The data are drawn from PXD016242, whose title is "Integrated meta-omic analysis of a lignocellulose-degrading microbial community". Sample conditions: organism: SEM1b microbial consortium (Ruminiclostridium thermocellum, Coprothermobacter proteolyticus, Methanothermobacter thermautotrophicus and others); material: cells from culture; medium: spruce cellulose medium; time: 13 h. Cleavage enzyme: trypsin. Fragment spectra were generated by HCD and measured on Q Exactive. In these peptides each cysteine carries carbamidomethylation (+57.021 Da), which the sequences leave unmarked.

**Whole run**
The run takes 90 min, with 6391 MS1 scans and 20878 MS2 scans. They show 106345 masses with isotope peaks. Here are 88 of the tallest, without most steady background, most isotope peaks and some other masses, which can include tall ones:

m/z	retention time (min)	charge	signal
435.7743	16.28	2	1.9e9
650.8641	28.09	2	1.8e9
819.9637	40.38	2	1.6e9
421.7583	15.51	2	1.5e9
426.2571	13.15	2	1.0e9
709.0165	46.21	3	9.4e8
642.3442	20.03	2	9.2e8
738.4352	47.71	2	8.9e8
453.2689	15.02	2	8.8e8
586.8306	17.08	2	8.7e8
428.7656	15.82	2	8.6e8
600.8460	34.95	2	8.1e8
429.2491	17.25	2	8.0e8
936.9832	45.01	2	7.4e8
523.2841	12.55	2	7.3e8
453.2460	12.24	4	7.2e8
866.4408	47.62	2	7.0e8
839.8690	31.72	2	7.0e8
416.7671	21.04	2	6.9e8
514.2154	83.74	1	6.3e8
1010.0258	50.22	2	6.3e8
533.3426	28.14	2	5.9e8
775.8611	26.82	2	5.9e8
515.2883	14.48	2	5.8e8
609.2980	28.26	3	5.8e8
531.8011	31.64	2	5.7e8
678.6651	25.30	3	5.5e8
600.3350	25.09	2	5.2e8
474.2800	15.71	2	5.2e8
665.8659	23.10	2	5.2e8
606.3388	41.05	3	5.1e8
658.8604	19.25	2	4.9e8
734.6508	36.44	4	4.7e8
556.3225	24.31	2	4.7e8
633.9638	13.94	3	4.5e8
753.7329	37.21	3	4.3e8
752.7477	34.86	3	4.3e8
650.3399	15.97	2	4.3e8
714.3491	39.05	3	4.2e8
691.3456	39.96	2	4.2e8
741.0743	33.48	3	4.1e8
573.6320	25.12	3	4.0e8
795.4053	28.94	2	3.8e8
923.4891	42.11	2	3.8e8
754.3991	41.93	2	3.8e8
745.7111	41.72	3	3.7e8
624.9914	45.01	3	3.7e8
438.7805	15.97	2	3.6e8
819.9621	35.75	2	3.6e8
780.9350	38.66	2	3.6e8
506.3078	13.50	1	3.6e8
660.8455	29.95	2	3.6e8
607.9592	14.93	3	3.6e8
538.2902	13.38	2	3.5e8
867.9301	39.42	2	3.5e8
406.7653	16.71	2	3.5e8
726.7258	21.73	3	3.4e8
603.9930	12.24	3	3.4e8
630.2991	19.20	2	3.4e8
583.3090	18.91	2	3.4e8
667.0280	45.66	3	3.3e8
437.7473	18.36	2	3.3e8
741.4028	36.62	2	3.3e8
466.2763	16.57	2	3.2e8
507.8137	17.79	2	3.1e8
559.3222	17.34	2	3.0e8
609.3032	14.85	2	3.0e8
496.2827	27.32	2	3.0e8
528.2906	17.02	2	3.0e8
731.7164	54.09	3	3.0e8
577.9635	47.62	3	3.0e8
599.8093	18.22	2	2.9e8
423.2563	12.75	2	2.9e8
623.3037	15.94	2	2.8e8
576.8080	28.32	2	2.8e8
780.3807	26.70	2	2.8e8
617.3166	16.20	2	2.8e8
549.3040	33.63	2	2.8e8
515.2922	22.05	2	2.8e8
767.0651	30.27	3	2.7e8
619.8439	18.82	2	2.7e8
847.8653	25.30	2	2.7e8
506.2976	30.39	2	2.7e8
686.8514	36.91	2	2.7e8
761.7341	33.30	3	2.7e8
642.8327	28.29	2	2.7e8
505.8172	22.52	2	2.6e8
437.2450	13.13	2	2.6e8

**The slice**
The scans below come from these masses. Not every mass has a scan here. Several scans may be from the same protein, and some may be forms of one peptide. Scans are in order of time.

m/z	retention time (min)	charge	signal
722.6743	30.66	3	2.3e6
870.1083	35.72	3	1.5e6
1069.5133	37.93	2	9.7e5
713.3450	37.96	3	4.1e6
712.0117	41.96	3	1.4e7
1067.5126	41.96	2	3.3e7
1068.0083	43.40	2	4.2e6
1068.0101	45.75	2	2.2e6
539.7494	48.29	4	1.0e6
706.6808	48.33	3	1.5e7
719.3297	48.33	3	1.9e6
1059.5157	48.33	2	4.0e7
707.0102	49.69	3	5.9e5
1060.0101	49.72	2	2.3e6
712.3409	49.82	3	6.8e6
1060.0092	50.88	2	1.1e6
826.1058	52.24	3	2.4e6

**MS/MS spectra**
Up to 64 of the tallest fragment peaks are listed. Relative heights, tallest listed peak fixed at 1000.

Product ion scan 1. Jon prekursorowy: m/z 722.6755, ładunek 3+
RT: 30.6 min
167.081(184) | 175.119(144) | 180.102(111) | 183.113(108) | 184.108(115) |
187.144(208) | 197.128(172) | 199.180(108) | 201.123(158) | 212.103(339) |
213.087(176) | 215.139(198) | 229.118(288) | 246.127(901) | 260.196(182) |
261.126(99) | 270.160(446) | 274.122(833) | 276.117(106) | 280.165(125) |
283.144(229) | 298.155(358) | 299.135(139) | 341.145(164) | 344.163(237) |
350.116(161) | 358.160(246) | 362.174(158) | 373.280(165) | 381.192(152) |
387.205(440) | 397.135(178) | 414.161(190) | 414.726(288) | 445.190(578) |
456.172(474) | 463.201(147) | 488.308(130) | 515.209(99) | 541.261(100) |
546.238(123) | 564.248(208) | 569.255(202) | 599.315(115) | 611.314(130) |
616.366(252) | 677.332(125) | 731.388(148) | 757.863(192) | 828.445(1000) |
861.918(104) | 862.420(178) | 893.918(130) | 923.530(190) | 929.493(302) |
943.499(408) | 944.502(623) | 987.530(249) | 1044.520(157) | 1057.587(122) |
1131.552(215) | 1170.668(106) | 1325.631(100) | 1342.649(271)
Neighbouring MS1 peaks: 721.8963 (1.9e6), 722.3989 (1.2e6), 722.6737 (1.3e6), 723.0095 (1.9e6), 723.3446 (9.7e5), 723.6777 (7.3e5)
Rank 1: LTMW[+31.9898]IM[+15.9949]PNSDTPDQDLLK, moderate; alternatively LTM[+31.9898]WIM[+15.9949]PNSDTPDQDLLK, very low
These differ only in where the modification sits.
From: Extracellular solute-binding protein family 1 (Cthe_1020, A3DE73, Acetivibrio thermocellus)
Annotated peaks (best match):
167.081(184) = unknown | 175.119(144) = unknown | 180.102(111) = unknown | 183.113(108) = unknown | 184.108(115) = unknown |
187.144(208) = y3++ | 197.128(172) = b2-H2O | 199.180(108) = unknown | 201.123(158) = unknown | 212.103(339) = unknown |
213.087(176) = unknown | 215.139(198) = b2 | 229.118(288) = unknown | 246.127(901) = unknown | 260.196(182) = y2 |
261.126(99) = unknown | 270.160(446) = unknown | 274.122(833) = unknown | 276.117(106) = unknown | 280.165(125) = unknown |
283.144(229) = unknown | 298.155(358) = unknown | 299.135(139) = int. PNS | 341.145(164) = int. PDQ | 344.163(237) = unknown |
350.116(161) = unknown | 358.160(246) = unknown | 362.174(158) = unknown | 373.280(165) = y3 | 381.192(152) = unknown |
387.205(440) = unknown | 397.135(178) = unknown | 414.161(190) = int. PNSD | 414.726(288) = y7++ | 445.190(578) = unknown |
456.172(474) = int. PDQD | 463.201(147) = int. MW[+31.9898]I | 488.308(130) = y4 | 515.209(99) = int. PNSDT | 541.261(100) = unknown |
546.238(123) = b4-H2O | 564.248(208) = b4 | 569.255(202) = int. PDQDL | 599.315(115) = unknown | 611.314(130) = unknown |
616.366(252) = y5 | 677.332(125) = b5 | 731.388(148) = y6 | 757.863(192) = unknown | 828.445(1000) = y7 |
861.918(104) = unknown | 862.420(178) = unknown | 893.918(130) = unknown | 923.530(190) = unknown | 929.493(302) = y8 |
943.499(408) = unknown | 944.502(623) = unknown | 987.530(249) = unknown | 1044.520(157) = y9 | 1057.587(122) = unknown |
1131.552(215) = y10 | 1170.668(106) = unknown | 1325.631(100) = y12-NH3 | 1342.649(271) = y12

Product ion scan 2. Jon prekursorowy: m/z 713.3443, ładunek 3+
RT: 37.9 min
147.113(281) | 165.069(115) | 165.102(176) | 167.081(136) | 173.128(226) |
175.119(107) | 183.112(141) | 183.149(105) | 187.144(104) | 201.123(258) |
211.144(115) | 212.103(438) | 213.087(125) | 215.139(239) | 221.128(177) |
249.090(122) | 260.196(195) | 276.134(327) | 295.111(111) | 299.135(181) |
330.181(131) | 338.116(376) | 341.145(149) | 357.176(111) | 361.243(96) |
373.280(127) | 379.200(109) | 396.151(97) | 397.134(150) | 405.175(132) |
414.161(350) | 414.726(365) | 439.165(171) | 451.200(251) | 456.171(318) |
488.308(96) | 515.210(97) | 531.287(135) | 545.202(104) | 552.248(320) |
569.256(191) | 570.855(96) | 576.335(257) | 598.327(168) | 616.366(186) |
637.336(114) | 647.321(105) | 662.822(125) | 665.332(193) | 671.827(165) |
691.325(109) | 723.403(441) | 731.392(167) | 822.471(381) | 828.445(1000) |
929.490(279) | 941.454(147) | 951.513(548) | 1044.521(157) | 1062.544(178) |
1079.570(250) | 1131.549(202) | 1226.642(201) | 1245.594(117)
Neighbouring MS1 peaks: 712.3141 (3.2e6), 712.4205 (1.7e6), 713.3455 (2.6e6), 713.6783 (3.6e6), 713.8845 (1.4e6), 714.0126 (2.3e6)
Rank 1: LTM[+15.9949]W[+3.9949]IMPNSDTPDQDLLK, high
From: Extracellular solute-binding protein family 1 (Cthe_1020, A3DE73, Acetivibrio thermocellus)
Annotated peaks:
147.113(281) = y1 | 165.069(115) = unknown | 165.102(176) = unknown | 167.081(136) = unknown | 173.128(226) = unknown |
175.119(107) = unknown | 183.112(141) = unknown | 183.149(105) = unknown | 187.144(104) = y3++ | 201.123(258) = unknown |
211.144(115) = unknown | 212.103(438) = unknown | 213.087(125) = unknown | 215.139(239) = b2 | 221.128(177) = unknown |
249.090(122) = unknown | 260.196(195) = y2 | 276.134(327) = unknown | 295.111(111) = unknown | 299.135(181) = int. PNS |
330.181(131) = unknown | 338.116(376) = unknown | 341.145(149) = int. PDQ | 357.176(111) = int. QDL | 361.243(96) = unknown |
373.280(127) = y3 | 379.200(109) = unknown | 396.151(97) = unknown | 397.134(150) = unknown | 405.175(132) = unknown |
414.161(350) = int. PNSD | 414.726(365) = y7++ | 439.165(171) = int. TM[+15.9949]W[+3.9949] | 451.200(251) = int. M[+15.9949]W[+3.9949]I | 456.171(318) = int. PDQD |
488.308(96) = y4 | 515.210(97) = int. PNSDT | 531.287(135) = unknown | 545.202(104) = unknown | 552.248(320) = b4 |
569.256(191) = int. PDQDL | 570.855(96) = unknown | 576.335(257) = unknown | 598.327(168) = unknown | 616.366(186) = y5 |
637.336(114) = a5 | 647.321(105) = b5-H2O | 662.822(125) = y12-H2O++ | 665.332(193) = b5 | 671.827(165) = y12++ |
691.325(109) = unknown | 723.403(441) = unknown | 731.392(167) = y6 | 822.471(381) = unknown | 828.445(1000) = y7 |
929.490(279) = y8 | 941.454(147) = unknown | 951.513(548) = unknown | 1044.521(157) = y9 | 1062.544(178) = unknown |
1079.570(250) = unknown | 1131.549(202) = y10 | 1226.642(201) = unknown | 1245.594(117) = y11

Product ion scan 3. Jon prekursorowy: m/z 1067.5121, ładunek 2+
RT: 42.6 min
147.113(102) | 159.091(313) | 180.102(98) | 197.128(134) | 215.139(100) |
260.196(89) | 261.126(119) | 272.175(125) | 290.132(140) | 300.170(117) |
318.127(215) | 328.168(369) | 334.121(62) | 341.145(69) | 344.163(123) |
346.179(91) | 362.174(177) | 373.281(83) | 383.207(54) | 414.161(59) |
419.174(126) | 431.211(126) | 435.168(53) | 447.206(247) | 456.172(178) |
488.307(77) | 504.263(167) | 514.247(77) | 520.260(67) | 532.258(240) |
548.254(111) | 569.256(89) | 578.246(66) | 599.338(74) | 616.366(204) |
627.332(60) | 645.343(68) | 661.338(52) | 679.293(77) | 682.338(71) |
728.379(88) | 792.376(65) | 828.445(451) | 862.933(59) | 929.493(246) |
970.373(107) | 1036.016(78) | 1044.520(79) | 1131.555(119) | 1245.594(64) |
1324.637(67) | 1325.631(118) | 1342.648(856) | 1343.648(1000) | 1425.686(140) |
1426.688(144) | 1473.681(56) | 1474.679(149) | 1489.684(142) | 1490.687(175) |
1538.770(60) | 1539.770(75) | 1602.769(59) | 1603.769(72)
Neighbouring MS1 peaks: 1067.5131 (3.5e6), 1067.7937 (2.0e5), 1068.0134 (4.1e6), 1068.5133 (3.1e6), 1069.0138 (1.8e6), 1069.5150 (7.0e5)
Relative to scan 2, this peptide measures about 4.00 Da lighter. Shared peaks include that scan's y3, y4, y5, y7, y8, y9, y10 and y11.
Rank 1: LTMWIM[+15.9949]PNSDTPDQDLLK, very high
From: Extracellular solute-binding protein family 1 (Cthe_1020, A3DE73, Acetivibrio thermocellus)
Annotated peaks:
147.113(102) = y1 | 159.091(313) = Imm-W | 180.102(98) = unknown | 197.128(134) = b2-H2O | 215.139(100) = b2 |
260.196(89) = y2 | 261.126(119) = int. IM[+15.9949] | 272.175(125) = int. WI-CO | 290.132(140) = int. MW-CO | 300.170(117) = int. WI |
318.127(215) = int. MW | 328.168(369) = b3-H2O | 334.121(62) = unknown | 341.145(69) = int. PDQ | 344.163(123) = unknown |
346.179(91) = b3 | 362.174(177) = unknown | 373.281(83) = y3 | 383.207(54) = unknown | 414.161(59) = int. PNSD |
419.174(126) = int. TMW | 431.211(126) = int. MWI | 435.168(53) = unknown | 447.206(247) = int. WIM[+15.9949] | 456.172(178) = int. PDQD |
488.307(77) = y4 | 504.263(167) = a4 | 514.247(77) = b4-H2O | 520.260(67) = unknown | 532.258(240) = b4 |
548.254(111) = unknown | 569.256(89) = int. PDQDL | 578.246(66) = int. MWIM[+15.9949] | 599.338(74) = y5-NH3 | 616.366(204) = y5 |
627.332(60) = b5-H2O | 645.343(68) = b5 | 661.338(52) = unknown | 679.293(77) = unknown | 682.338(71) = int. PDQDLL |
728.379(88) = b6-CH4SO | 792.376(65) = b6 | 828.445(451) = y7 | 862.933(59) = unknown | 929.493(246) = y8 |
970.373(107) = unknown | 1036.016(78) = unknown | 1044.520(79) = y9 | 1131.555(119) = y10 | 1245.594(64) = y11 |
1324.637(67) = y12-H2O | 1325.631(118) = y12-NH3 | 1342.648(856) = y12 | 1343.648(1000) = y12 isotope | 1425.686(140) = y13-CH4SO |
1426.688(144) = y13-CH4SO isotope | 1473.681(56) = unknown | 1474.679(149) = unknown | 1489.684(142) = y13 | 1490.687(175) = y13 isotope |
1538.770(60) = y14-CH4SO | 1539.770(75) = y14-CH4SO isotope | 1602.769(59) = y14 | 1603.769(72) = y14 isotope

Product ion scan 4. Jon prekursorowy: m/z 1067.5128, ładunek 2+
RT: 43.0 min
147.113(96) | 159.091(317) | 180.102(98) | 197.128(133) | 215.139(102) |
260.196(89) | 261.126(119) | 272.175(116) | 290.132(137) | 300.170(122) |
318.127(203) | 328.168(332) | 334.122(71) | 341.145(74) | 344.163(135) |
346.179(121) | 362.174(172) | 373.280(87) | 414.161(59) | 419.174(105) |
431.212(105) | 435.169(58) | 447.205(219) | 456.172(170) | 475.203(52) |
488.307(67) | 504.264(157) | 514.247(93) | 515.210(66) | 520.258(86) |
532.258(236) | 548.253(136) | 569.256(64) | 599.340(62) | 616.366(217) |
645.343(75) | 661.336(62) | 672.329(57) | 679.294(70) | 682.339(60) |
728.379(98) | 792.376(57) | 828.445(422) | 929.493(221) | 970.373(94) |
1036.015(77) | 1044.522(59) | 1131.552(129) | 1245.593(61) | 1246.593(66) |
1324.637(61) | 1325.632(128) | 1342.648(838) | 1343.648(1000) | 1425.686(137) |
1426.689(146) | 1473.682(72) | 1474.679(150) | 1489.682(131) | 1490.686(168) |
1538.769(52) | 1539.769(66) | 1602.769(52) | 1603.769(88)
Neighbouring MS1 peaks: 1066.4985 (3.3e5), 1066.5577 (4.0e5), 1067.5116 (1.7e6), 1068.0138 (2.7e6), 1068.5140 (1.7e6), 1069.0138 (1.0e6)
The same precursor as scan 3 and at about the same time. Recurring here: scan 3's y7, y8, y9, y10, y11, y12, y13 and y14.
Rank 1: LTMWIM[+15.9949]PNSDTPDQDLLK, very high
From: Extracellular solute-binding protein family 1 (Cthe_1020, A3DE73, Acetivibrio thermocellus)
Annotated peaks:
147.113(96) = y1 | 159.091(317) = Imm-W | 180.102(98) = unknown | 197.128(133) = b2-H2O | 215.139(102) = b2 |
260.196(89) = y2 | 261.126(119) = int. IM[+15.9949] | 272.175(116) = int. WI-CO | 290.132(137) = int. MW-CO | 300.170(122) = int. WI |
318.127(203) = int. MW | 328.168(332) = b3-H2O | 334.122(71) = unknown | 341.145(74) = int. PDQ | 344.163(135) = unknown |
346.179(121) = b3 | 362.174(172) = unknown | 373.280(87) = y3 | 414.161(59) = int. PNSD | 419.174(105) = int. TMW |
431.212(105) = int. MWI | 435.169(58) = unknown | 447.205(219) = int. WIM[+15.9949] | 456.172(170) = int. PDQD | 475.203(52) = unknown |
488.307(67) = y4 | 504.264(157) = a4 | 514.247(93) = b4-H2O | 515.210(66) = int. PNSDT | 520.258(86) = unknown |
532.258(236) = b4 | 548.253(136) = unknown | 569.256(64) = int. PDQDL | 599.340(62) = y5-NH3 | 616.366(217) = y5 |
645.343(75) = b5 | 661.336(62) = unknown | 672.329(57) = unknown | 679.294(70) = unknown | 682.339(60) = int. PDQDLL |
728.379(98) = b6-CH4SO | 792.376(57) = b6 | 828.445(422) = y7 | 929.493(221) = y8 | 970.373(94) = unknown |
1036.015(77) = unknown | 1044.522(59) = y9 | 1131.552(129) = y10 | 1245.593(61) = y11 | 1246.593(66) = y11 isotope |
1324.637(61) = y12-H2O | 1325.632(128) = unknown | 1342.648(838) = y12 | 1343.648(1000) = y12 isotope | 1425.686(137) = y13-CH4SO |
1426.689(146) = y13-CH4SO isotope | 1473.682(72) = unknown | 1474.679(150) = unknown | 1489.682(131) = y13 | 1490.686(168) = y13 isotope |
1538.769(52) = y14-CH4SO | 1539.769(66) = y14-CH4SO isotope | 1602.769(52) = y14 | 1603.769(88) = y14 isotope

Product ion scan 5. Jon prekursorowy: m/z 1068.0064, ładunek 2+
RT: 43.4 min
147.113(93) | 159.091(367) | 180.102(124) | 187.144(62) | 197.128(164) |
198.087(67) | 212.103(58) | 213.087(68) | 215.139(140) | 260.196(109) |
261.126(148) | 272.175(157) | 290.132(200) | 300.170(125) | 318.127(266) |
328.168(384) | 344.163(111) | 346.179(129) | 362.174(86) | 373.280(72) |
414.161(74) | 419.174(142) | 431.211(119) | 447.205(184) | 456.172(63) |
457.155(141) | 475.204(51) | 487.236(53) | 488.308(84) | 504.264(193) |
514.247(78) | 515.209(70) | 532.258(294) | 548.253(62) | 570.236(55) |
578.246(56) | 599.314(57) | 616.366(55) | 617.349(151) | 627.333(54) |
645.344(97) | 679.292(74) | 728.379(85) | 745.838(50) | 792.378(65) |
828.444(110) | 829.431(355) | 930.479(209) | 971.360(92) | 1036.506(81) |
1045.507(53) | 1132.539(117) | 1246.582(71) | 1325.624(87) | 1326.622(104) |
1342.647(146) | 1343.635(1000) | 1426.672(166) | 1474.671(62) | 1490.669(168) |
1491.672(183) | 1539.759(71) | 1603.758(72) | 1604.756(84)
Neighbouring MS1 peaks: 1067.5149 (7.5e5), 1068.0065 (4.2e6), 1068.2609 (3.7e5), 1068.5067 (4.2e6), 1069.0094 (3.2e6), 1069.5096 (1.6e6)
Against scan 4, this peptide measures about 0.99 Da heavier. Recurring here: that scan's b3, b4, b5, b6, y1, y2, y3 and y4. Shifted by that mass: that scan's y5 to 617.349, y7 to 829.431, y8 to 930.479, y9 to 1045.507, y10 to 1132.539.
Rank 1: LTMWIM[+15.9949]PNSDTPDQ[+0.9840]DLLK, high
From: Extracellular solute-binding protein family 1 (Cthe_1020, A3DE73, Acetivibrio thermocellus)
Annotated peaks:
147.113(93) = y1 | 159.091(367) = Imm-W | 180.102(124) = unknown | 187.144(62) = a2 | 197.128(164) = b2-H2O |
198.087(67) = unknown | 212.103(58) = int. PN | 213.087(68) = int. PD | 215.139(140) = b2 | 260.196(109) = y2 |
261.126(148) = int. IM[+15.9949] | 272.175(157) = int. WI-CO | 290.132(200) = int. MW-CO | 300.170(125) = int. WI | 318.127(266) = int. MW |
328.168(384) = b3-H2O | 344.163(111) = unknown | 346.179(129) = b3 | 362.174(86) = unknown | 373.280(72) = y3 |
414.161(74) = int. PNSD | 419.174(142) = int. TMW | 431.211(119) = int. MWI | 447.205(184) = int. WIM[+15.9949] | 456.172(63) = unknown |
457.155(141) = int. PDQ[+0.9840]D | 475.204(51) = unknown | 487.236(53) = unknown | 488.308(84) = y4 | 504.264(193) = a4 |
514.247(78) = b4-H2O | 515.209(70) = int. PNSDT | 532.258(294) = b4 | 548.253(62) = unknown | 570.236(55) = unknown |
578.246(56) = int. MWIM[+15.9949] | 599.314(57) = unknown | 616.366(55) = unknown | 617.349(151) = y5 | 627.333(54) = b5-H2O |
645.344(97) = b5 | 679.292(74) = unknown | 728.379(85) = b6-CH4SO | 745.838(50) = y13++ | 792.378(65) = b6 |
828.444(110) = unknown | 829.431(355) = y7 | 930.479(209) = y8 | 971.360(92) = unknown | 1036.506(81) = unknown |
1045.507(53) = y9 | 1132.539(117) = y10 | 1246.582(71) = y11 | 1325.624(87) = y12-H2O | 1326.622(104) = y12-H2O isotope |
1342.647(146) = unknown | 1343.635(1000) = y12 | 1426.672(166) = y13-CH4SO | 1474.671(62) = unknown | 1490.669(168) = y13 |
1491.672(183) = y13 isotope | 1539.759(71) = y14-CH4SO | 1603.758(72) = y14 | 1604.756(84) = y14 isotope

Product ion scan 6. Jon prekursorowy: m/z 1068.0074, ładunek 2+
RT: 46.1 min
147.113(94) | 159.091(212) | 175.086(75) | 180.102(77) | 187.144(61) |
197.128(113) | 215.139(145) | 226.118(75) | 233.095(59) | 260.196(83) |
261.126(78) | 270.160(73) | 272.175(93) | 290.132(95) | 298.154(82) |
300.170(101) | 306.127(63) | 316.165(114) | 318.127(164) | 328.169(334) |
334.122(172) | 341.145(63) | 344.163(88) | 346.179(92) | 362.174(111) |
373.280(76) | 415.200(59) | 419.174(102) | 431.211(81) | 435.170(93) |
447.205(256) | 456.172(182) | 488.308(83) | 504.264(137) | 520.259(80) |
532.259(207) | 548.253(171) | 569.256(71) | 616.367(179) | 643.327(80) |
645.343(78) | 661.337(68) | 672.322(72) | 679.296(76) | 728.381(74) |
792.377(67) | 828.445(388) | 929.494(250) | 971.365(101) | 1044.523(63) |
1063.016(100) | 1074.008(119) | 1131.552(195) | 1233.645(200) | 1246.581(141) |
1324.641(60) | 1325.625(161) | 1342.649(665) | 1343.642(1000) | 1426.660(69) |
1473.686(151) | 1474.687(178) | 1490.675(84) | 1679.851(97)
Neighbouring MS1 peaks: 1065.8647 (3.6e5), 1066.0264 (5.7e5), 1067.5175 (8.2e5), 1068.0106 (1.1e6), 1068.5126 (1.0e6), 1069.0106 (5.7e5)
Rank 1: LTM[+15.9949]WIMPN[+0.9840]SDTPDQDLLK, low; alternatively LTMW[+15.9949]IMPN[+0.9840]SDTPDQDLLK, low; alternatively LTMWIM[+15.9949]PN[+0.9840]SDTPDQDLLK, very low
These differ only in where the modification sits.
From: Extracellular solute-binding protein family 1 (Cthe_1020, A3DE73, Acetivibrio thermocellus)
Annotated peaks (best match):
147.113(94) = y1 | 159.091(212) = Imm-W | 175.086(75) = unknown | 180.102(77) = unknown | 187.144(61) = a2 |
197.128(113) = b2-H2O | 215.139(145) = b2 | 226.118(75) = unknown | 233.095(59) = unknown | 260.196(83) = y2 |
261.126(78) = unknown | 270.160(73) = unknown | 272.175(93) = int. WI-CO | 290.132(95) = unknown | 298.154(82) = unknown |
300.170(101) = int. WI | 306.127(63) = int. M[+15.9949]W-CO | 316.165(114) = unknown | 318.127(164) = unknown | 328.169(334) = unknown |
334.122(172) = int. M[+15.9949]W | 341.145(63) = int. PDQ | 344.163(88) = b3-H2O | 346.179(92) = unknown | 362.174(111) = b3 |
373.280(76) = y3 | 415.200(59) = unknown | 419.174(102) = unknown | 431.211(81) = int. WIM | 435.170(93) = int. TM[+15.9949]W |
447.205(256) = int. M[+15.9949]WI | 456.172(182) = int. PDQD | 488.308(83) = y4 | 504.264(137) = unknown | 520.259(80) = a4 |
532.259(207) = unknown | 548.253(171) = b4 | 569.256(71) = int. PDQDL | 616.367(179) = y5 | 643.327(80) = b5-H2O |
645.343(78) = unknown | 661.337(68) = b5 | 672.322(72) = y12++ | 679.296(76) = unknown | 728.381(74) = b6-CH4SO |
792.377(67) = b6 | 828.445(388) = y7 | 929.494(250) = y8 | 971.365(101) = unknown | 1044.523(63) = y9 |
1063.016(100) = unknown | 1074.008(119) = unknown | 1131.552(195) = y10 | 1233.645(200) = unknown | 1246.581(141) = y11 |
1324.641(60) = unknown | 1325.625(161) = y12-H2O | 1342.649(665) = unknown | 1343.642(1000) = y12 | 1426.660(69) = unknown |
1473.686(151) = unknown | 1474.687(178) = unknown | 1490.675(84) = unknown | 1679.851(97) = unknown

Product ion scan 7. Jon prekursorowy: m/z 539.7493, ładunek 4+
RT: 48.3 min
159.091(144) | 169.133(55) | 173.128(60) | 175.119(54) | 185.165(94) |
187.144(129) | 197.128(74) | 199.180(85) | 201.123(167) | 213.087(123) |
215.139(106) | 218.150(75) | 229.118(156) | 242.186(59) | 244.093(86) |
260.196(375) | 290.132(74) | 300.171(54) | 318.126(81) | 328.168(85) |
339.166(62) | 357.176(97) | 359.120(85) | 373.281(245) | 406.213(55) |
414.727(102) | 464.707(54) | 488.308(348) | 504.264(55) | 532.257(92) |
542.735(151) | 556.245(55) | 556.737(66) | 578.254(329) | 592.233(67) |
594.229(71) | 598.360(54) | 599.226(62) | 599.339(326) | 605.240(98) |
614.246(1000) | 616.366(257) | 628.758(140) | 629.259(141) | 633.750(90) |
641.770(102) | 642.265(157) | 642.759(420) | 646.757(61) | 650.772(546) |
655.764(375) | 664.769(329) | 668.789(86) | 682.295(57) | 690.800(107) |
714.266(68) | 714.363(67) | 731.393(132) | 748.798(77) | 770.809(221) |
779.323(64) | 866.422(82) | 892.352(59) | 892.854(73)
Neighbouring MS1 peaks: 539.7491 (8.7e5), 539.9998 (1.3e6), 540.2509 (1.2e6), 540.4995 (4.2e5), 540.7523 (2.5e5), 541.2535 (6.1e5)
Relative to scan 4, this peptide measures about 21.96 Da heavier. Shared peaks include scan 4's b2, b4, y2, y3, y4 and y5.
Rank 1: LTMWIMPNSDTPDQDLLK + a calcium ion in place of two protons (+37.947 Da) (site open), high
From: Extracellular solute-binding protein family 1 (Cthe_1020, A3DE73, Acetivibrio thermocellus)
Annotated peaks:
159.091(144) = Imm-W | 169.133(55) = unknown | 173.128(60) = unknown | 175.119(54) = unknown | 185.165(94) = unknown |
187.144(129) = y3++ | 197.128(74) = b2-H2O | 199.180(85) = unknown | 201.123(167) = unknown | 213.087(123) = unknown |
215.139(106) = b2 | 218.150(75) = unknown | 229.118(156) = unknown | 242.186(59) = y2-H2O | 244.093(86) = unknown |
260.196(375) = y2 | 290.132(74) = unknown | 300.171(54) = y5-NH3++ | 318.126(81) = unknown | 328.168(85) = b3-H2O |
339.166(62) = unknown | 357.176(97) = int. QDL | 359.120(85) = int. DQD | 373.281(245) = y3 | 406.213(55) = y7-NH3++ |
414.727(102) = y7++ | 464.707(54) = unknown | 488.308(348) = y4 | 504.264(55) = a4 | 532.257(92) = b4 |
542.735(151) = unknown | 556.245(55) = unknown | 556.737(66) = unknown | 578.254(329) = unknown | 592.233(67) = unknown |
594.229(71) = unknown | 598.360(54) = y5-H2O | 599.226(62) = unknown | 599.339(326) = y5-NH3 | 605.240(98) = unknown |
614.246(1000) = unknown | 616.366(257) = y5 | 628.758(140) = unknown | 629.259(141) = unknown | 633.750(90) = unknown |
641.770(102) = unknown | 642.265(157) = unknown | 642.759(420) = unknown | 646.757(61) = unknown | 650.772(546) = unknown |
655.764(375) = unknown | 664.769(329) = unknown | 668.789(86) = unknown | 682.295(57) = unknown | 690.800(107) = y12++ |
714.266(68) = unknown | 714.363(67) = y6-NH3 | 731.393(132) = y6 | 748.798(77) = unknown | 770.809(221) = unknown |
779.323(64) = unknown | 866.422(82) = unknown | 892.352(59) = unknown | 892.854(73) = unknown

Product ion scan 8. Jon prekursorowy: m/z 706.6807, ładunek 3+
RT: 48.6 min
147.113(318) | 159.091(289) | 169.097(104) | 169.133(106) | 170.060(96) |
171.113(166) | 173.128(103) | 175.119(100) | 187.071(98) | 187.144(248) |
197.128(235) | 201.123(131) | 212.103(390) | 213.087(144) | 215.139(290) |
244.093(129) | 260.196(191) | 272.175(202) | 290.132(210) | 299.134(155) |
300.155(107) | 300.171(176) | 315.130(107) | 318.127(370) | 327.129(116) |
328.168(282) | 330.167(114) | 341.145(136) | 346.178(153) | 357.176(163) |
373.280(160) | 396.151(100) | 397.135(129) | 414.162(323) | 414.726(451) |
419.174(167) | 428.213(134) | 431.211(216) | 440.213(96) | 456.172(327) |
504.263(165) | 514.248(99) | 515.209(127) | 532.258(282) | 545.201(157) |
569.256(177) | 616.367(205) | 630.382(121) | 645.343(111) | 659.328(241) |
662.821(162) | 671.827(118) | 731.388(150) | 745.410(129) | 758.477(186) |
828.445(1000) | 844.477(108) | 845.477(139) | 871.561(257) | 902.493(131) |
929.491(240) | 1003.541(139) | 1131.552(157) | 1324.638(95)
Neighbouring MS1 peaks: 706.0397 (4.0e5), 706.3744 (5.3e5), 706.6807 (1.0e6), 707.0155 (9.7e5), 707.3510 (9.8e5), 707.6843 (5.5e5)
Compared with scan 3, this peptide measures about 15.99 Da lighter. Recurring here: scan 3's b5, y1, y2, y3, y5, y7, y8 and y10.
Rank 1: LTMWIMPNSDTPDQDLLK, very high
From: Extracellular solute-binding protein family 1 (Cthe_1020, A3DE73, Acetivibrio thermocellus)
Annotated peaks:
147.113(318) = y1 | 159.091(289) = Imm-W | 169.097(104) = unknown | 169.133(106) = unknown | 170.060(96) = unknown |
171.113(166) = unknown | 173.128(103) = unknown | 175.119(100) = unknown | 187.071(98) = unknown | 187.144(248) = y3++ |
197.128(235) = b2-H2O | 201.123(131) = unknown | 212.103(390) = int. PN | 213.087(144) = int. PD | 215.139(290) = b2 |
244.093(129) = int. DQ | 260.196(191) = y2 | 272.175(202) = unknown | 290.132(210) = int. MW-CO | 299.134(155) = int. PNS |
300.155(107) = unknown | 300.171(176) = y5-NH3++ | 315.130(107) = unknown | 318.127(370) = int. MW | 327.129(116) = unknown |
328.168(282) = b3-H2O | 330.167(114) = unknown | 341.145(136) = int. PDQ | 346.178(153) = b3 | 357.176(163) = int. QDL |
373.280(160) = y3 | 396.151(100) = unknown | 397.135(129) = unknown | 414.162(323) = int. PNSD | 414.726(451) = y7++ |
419.174(167) = int. TMW | 428.213(134) = unknown | 431.211(216) = int. MWI | 440.213(96) = unknown | 456.172(327) = int. PDQD |
504.263(165) = a4 | 514.248(99) = b4-H2O | 515.209(127) = int. PNSDT | 532.258(282) = b4 | 545.201(157) = unknown |
569.256(177) = int. PDQDL | 616.367(205) = y5 | 630.382(121) = unknown | 645.343(111) = b5 | 659.328(241) = unknown |
662.821(162) = y12-H2O++ | 671.827(118) = y12++ | 731.388(150) = y6 | 745.410(129) = unknown | 758.477(186) = unknown |
828.445(1000) = y7 | 844.477(108) = unknown | 845.477(139) = unknown | 871.561(257) = unknown | 902.493(131) = unknown |
929.491(240) = y8 | 1003.541(139) = unknown | 1131.552(157) = y10 | 1324.638(95) = y12-H2O

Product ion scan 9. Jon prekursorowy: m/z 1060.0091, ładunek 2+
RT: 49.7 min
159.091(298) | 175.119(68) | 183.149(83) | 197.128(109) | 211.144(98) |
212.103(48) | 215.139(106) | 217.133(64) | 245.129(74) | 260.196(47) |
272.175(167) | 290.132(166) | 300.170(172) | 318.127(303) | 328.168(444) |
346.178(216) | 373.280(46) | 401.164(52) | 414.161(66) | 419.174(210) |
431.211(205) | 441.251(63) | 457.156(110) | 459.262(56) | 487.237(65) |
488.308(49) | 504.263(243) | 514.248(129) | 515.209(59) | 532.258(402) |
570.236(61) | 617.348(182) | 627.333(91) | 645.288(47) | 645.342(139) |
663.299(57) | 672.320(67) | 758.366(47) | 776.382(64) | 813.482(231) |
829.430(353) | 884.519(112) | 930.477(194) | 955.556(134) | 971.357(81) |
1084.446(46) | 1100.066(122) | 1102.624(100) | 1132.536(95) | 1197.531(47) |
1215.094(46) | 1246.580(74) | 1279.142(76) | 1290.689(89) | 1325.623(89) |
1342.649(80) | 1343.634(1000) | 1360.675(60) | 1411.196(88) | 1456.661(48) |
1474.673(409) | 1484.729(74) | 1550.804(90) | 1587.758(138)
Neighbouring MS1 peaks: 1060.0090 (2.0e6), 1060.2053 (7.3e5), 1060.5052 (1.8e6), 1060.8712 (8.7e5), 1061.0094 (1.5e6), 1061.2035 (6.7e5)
Compared with scan 8, the neutral mass is about 0.98 Da heavier. The peaks in common include scan 8's b2, b3, b4, b5, y2 and y3. Shifted by that mass, divided by the ion's charge: that scan's y5 to 617.348, y7 to 829.430, y8 to 930.477, y10 to 1132.536, y12++ to 672.320.
Rank 1: LTMWIMPNSDTPDQ[+0.9840]DLLK, very high
From: Extracellular solute-binding protein family 1 (Cthe_1020, A3DE73, Acetivibrio thermocellus)
Annotated peaks:
159.091(298) = Imm-W | 175.119(68) = unknown | 183.149(83) = unknown | 197.128(109) = b2-H2O | 211.144(98) = unknown |
212.103(48) = int. PN | 215.139(106) = b2 | 217.133(64) = unknown | 245.129(74) = unknown | 260.196(47) = y2 |
272.175(167) = int. WI-CO | 290.132(166) = int. MW-CO | 300.170(172) = int. WI | 318.127(303) = int. MW | 328.168(444) = b3-H2O |
346.178(216) = b3 | 373.280(46) = y3 | 401.164(52) = int. SDTP | 414.161(66) = int. PNSD | 419.174(210) = int. TMW |
431.211(205) = int. MWI | 441.251(63) = unknown | 457.156(110) = int. PDQ[+0.9840]D | 459.262(56) = unknown | 487.237(65) = unknown |
488.308(49) = y4 | 504.263(243) = a4 | 514.248(129) = b4-H2O | 515.209(59) = int. PNSDT | 532.258(402) = b4 |
570.236(61) = int. PDQ[+0.9840]DL | 617.348(182) = y5 | 627.333(91) = b5-H2O | 645.288(47) = unknown | 645.342(139) = b5 |
663.299(57) = unknown | 672.320(67) = y12++ | 758.366(47) = b6-H2O | 776.382(64) = b6 | 813.482(231) = unknown |
829.430(353) = y7 | 884.519(112) = unknown | 930.477(194) = y8 | 955.556(134) = unknown | 971.357(81) = unknown |
1084.446(46) = unknown | 1100.066(122) = unknown | 1102.624(100) = unknown | 1132.536(95) = y10 | 1197.531(47) = unknown |
1215.094(46) = unknown | 1246.580(74) = y11 | 1279.142(76) = unknown | 1290.689(89) = unknown | 1325.623(89) = y12-H2O |
1342.649(80) = unknown | 1343.634(1000) = y12 | 1360.675(60) = unknown | 1411.196(88) = unknown | 1456.661(48) = y13-H2O |
1474.673(409) = y13 | 1484.729(74) = unknown | 1550.804(90) = unknown | 1587.758(138) = y14

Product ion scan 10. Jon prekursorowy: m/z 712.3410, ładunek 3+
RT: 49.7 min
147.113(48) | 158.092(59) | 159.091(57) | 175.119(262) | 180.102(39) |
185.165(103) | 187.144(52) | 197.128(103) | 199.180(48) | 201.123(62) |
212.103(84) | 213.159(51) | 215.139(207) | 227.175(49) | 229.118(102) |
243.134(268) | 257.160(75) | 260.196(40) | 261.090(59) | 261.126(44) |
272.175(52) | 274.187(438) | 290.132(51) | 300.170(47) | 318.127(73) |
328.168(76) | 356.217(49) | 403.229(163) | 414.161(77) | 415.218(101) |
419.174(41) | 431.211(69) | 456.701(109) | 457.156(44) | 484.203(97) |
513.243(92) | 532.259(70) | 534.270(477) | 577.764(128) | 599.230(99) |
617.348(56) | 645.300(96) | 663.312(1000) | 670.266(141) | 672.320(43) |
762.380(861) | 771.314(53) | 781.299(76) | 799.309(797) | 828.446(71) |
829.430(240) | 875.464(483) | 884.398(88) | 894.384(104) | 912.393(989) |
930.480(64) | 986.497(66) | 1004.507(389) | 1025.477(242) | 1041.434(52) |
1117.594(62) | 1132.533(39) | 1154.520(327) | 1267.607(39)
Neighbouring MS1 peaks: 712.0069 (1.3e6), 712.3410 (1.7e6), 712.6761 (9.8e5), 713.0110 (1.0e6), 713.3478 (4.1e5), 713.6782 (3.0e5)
Same neutral mass as scan 5, at another charge, but 6 min later. Recurring here: scan 5's b2, b4, y1, y2, y5, y7, y8 and y10.
Rank 1: LTMWIM[+15.9949]PNSDTPDQ[+0.9840]DLLK, high
From: Extracellular solute-binding protein family 1 (Cthe_1020, A3DE73, Acetivibrio thermocellus)
Annotated peaks:
147.113(48) = y1 | 158.092(59) = unknown | 159.091(57) = Imm-W | 175.119(262) = unknown | 180.102(39) = unknown |
185.165(103) = unknown | 187.144(52) = y3++ | 197.128(103) = b2-H2O | 199.180(48) = unknown | 201.123(62) = unknown |
212.103(84) = unknown | 213.159(51) = unknown | 215.139(207) = b2 | 227.175(49) = unknown | 229.118(102) = unknown |
243.134(268) = unknown | 257.160(75) = unknown | 260.196(40) = y2 | 261.090(59) = unknown | 261.126(44) = unknown |
272.175(52) = unknown | 274.187(438) = unknown | 290.132(51) = unknown | 300.170(47) = y5-H2O++ | 318.127(73) = unknown |
328.168(76) = b3-H2O | 356.217(49) = unknown | 403.229(163) = unknown | 414.161(77) = int. PNSD | 415.218(101) = y7++ |
419.174(41) = int. TMW | 431.211(69) = int. MWI | 456.701(109) = unknown | 457.156(44) = int. PDQ[+0.9840]D | 484.203(97) = unknown |
513.243(92) = unknown | 532.259(70) = b4 | 534.270(477) = unknown | 577.764(128) = unknown | 599.230(99) = unknown |
617.348(56) = y5 | 645.300(96) = unknown | 663.312(1000) = y12-H2O++ | 670.266(141) = unknown | 672.320(43) = y12++ |
762.380(861) = unknown | 771.314(53) = unknown | 781.299(76) = unknown | 799.309(797) = unknown | 828.446(71) = unknown |
829.430(240) = y7 | 875.464(483) = unknown | 884.398(88) = unknown | 894.384(104) = unknown | 912.393(989) = unknown |
930.480(64) = y8 | 986.497(66) = unknown | 1004.507(389) = unknown | 1025.477(242) = unknown | 1041.434(52) = unknown |
1117.594(62) = unknown | 1132.533(39) = y10 | 1154.520(327) = unknown | 1267.607(39) = unknown
Further peaks fit a co-eluting peptide: ADMVDDEELIELVEMEVR/3 at m/z 712.33, with y1 175.119, y2 274.187, y3 403.229, y4 534.270, y6 762.380, y7 875.464, y8 1004.507, y9 1117.594

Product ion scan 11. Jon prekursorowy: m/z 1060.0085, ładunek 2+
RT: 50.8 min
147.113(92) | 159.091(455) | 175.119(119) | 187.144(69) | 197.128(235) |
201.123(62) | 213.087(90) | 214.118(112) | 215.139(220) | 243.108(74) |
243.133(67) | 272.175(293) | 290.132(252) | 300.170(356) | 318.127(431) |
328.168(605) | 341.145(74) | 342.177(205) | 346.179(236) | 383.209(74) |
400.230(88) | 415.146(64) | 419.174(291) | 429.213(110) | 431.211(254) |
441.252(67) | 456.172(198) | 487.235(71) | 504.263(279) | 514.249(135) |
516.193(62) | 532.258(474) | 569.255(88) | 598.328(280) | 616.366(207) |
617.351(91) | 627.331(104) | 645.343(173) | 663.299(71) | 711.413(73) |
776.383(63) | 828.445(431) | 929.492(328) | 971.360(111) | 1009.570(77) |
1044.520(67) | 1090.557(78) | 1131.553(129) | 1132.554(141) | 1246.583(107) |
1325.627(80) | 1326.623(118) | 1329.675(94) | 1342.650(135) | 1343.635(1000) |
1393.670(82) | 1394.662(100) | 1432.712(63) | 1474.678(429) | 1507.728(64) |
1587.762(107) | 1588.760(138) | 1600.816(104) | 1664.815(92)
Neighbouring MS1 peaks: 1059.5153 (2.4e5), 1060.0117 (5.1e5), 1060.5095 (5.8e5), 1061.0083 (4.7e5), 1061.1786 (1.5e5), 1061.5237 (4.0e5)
Same precursor as scan 9. A modification may sit on another residue here, which would move the fragments between the two sites. The peaks in common include that scan's b3, b4, b5, b6, y11, y12, y13 and y14.
Rank 1: LTMWIMPN[+0.9840]SDTPDQDLLK, very high
From: Extracellular solute-binding protein family 1 (Cthe_1020, A3DE73, Acetivibrio thermocellus)
Annotated peaks:
147.113(92) = y1 | 159.091(455) = Imm-W | 175.119(119) = unknown | 187.144(69) = a2 | 197.128(235) = b2-H2O |
201.123(62) = unknown | 213.087(90) = int. PN[+0.9840] | 214.118(112) = unknown | 215.139(220) = b2 | 243.108(74) = unknown |
243.133(67) = unknown | 272.175(293) = int. WI-CO | 290.132(252) = int. MW-CO | 300.170(356) = int. WI | 318.127(431) = int. MW |
328.168(605) = b3-H2O | 341.145(74) = int. PDQ | 342.177(205) = unknown | 346.179(236) = b3 | 383.209(74) = unknown |
400.230(88) = unknown | 415.146(64) = int. PN[+0.9840]SD | 419.174(291) = int. TMW | 429.213(110) = unknown | 431.211(254) = int. MWI |
441.252(67) = unknown | 456.172(198) = int. PDQD | 487.235(71) = unknown | 504.263(279) = a4 | 514.249(135) = b4-H2O |
516.193(62) = int. PN[+0.9840]SDT | 532.258(474) = b4 | 569.255(88) = int. PDQDL | 598.328(280) = unknown | 616.366(207) = y5 |
617.351(91) = a5 | 627.331(104) = b5-H2O | 645.343(173) = b5 | 663.299(71) = unknown | 711.413(73) = unknown |
776.383(63) = b6 | 828.445(431) = y7 | 929.492(328) = y8 | 971.360(111) = unknown | 1009.570(77) = unknown |
1044.520(67) = y9 | 1090.557(78) = unknown | 1131.553(129) = y10 | 1132.554(141) = y10 isotope | 1246.583(107) = y11 |
1325.627(80) = y12-H2O | 1326.623(118) = y12-H2O isotope | 1329.675(94) = unknown | 1342.650(135) = unknown | 1343.635(1000) = y12 |
1393.670(82) = unknown | 1394.662(100) = unknown | 1432.712(63) = unknown | 1474.678(429) = y13 | 1507.728(64) = unknown |
1587.762(107) = y14 | 1588.760(138) = y14 isotope | 1600.816(104) = unknown | 1664.815(92) = unknown

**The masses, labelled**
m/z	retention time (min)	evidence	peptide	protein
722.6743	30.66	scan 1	LTMW[+31.9898]IM[+15.9949]PNSDTPDQDLLK (site uncertain)	Extracellular solute-binding protein family 1 (A3DE73)
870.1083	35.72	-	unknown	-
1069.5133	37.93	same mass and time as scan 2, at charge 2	LTM[+15.9949]W[+3.9949]IMPNSDTPDQDLLK	Extracellular solute-binding protein family 1 (A3DE73)
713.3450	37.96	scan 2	LTM[+15.9949]W[+3.9949]IMPNSDTPDQDLLK	Extracellular solute-binding protein family 1 (A3DE73)
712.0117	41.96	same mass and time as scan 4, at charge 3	LTMWIM[+15.9949]PNSDTPDQDLLK	Extracellular solute-binding protein family 1 (A3DE73)
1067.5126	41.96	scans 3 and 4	LTMWIM[+15.9949]PNSDTPDQDLLK	Extracellular solute-binding protein family 1 (A3DE73)
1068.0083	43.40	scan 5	LTMWIM[+15.9949]PNSDTPDQ[+0.9840]DLLK	Extracellular solute-binding protein family 1 (A3DE73)
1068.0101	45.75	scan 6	LTM[+15.9949]WIMPN[+0.9840]SDTPDQDLLK (site uncertain)	Extracellular solute-binding protein family 1 (A3DE73)
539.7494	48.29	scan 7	LTMWIMPNSDTPDQDLLK and a calcium ion in place of two protons (+37.947 Da), position not fixed by the fragments	Extracellular solute-binding protein family 1 (A3DE73)
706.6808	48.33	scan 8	LTMWIMPNSDTPDQDLLK	Extracellular solute-binding protein family 1 (A3DE73)
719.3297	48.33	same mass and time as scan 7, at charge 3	LTMWIMPNSDTPDQDLLK and a calcium ion in place of two protons (+37.947 Da), position not fixed by the fragments	Extracellular solute-binding protein family 1 (A3DE73)
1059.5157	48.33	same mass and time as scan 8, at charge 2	LTMWIMPNSDTPDQDLLK	Extracellular solute-binding protein family 1 (A3DE73)
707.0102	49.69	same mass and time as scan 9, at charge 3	LTMWIMPNSDTPDQ[+0.9840]DLLK	Extracellular solute-binding protein family 1 (A3DE73)
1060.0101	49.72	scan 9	LTMWIMPNSDTPDQ[+0.9840]DLLK	Extracellular solute-binding protein family 1 (A3DE73)
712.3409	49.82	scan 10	LTMWIM[+15.9949]PNSDTPDQ[+0.9840]DLLK	Extracellular solute-binding protein family 1 (A3DE73)
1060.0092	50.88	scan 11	LTMWIMPN[+0.9840]SDTPDQDLLK	Extracellular solute-binding protein family 1 (A3DE73)
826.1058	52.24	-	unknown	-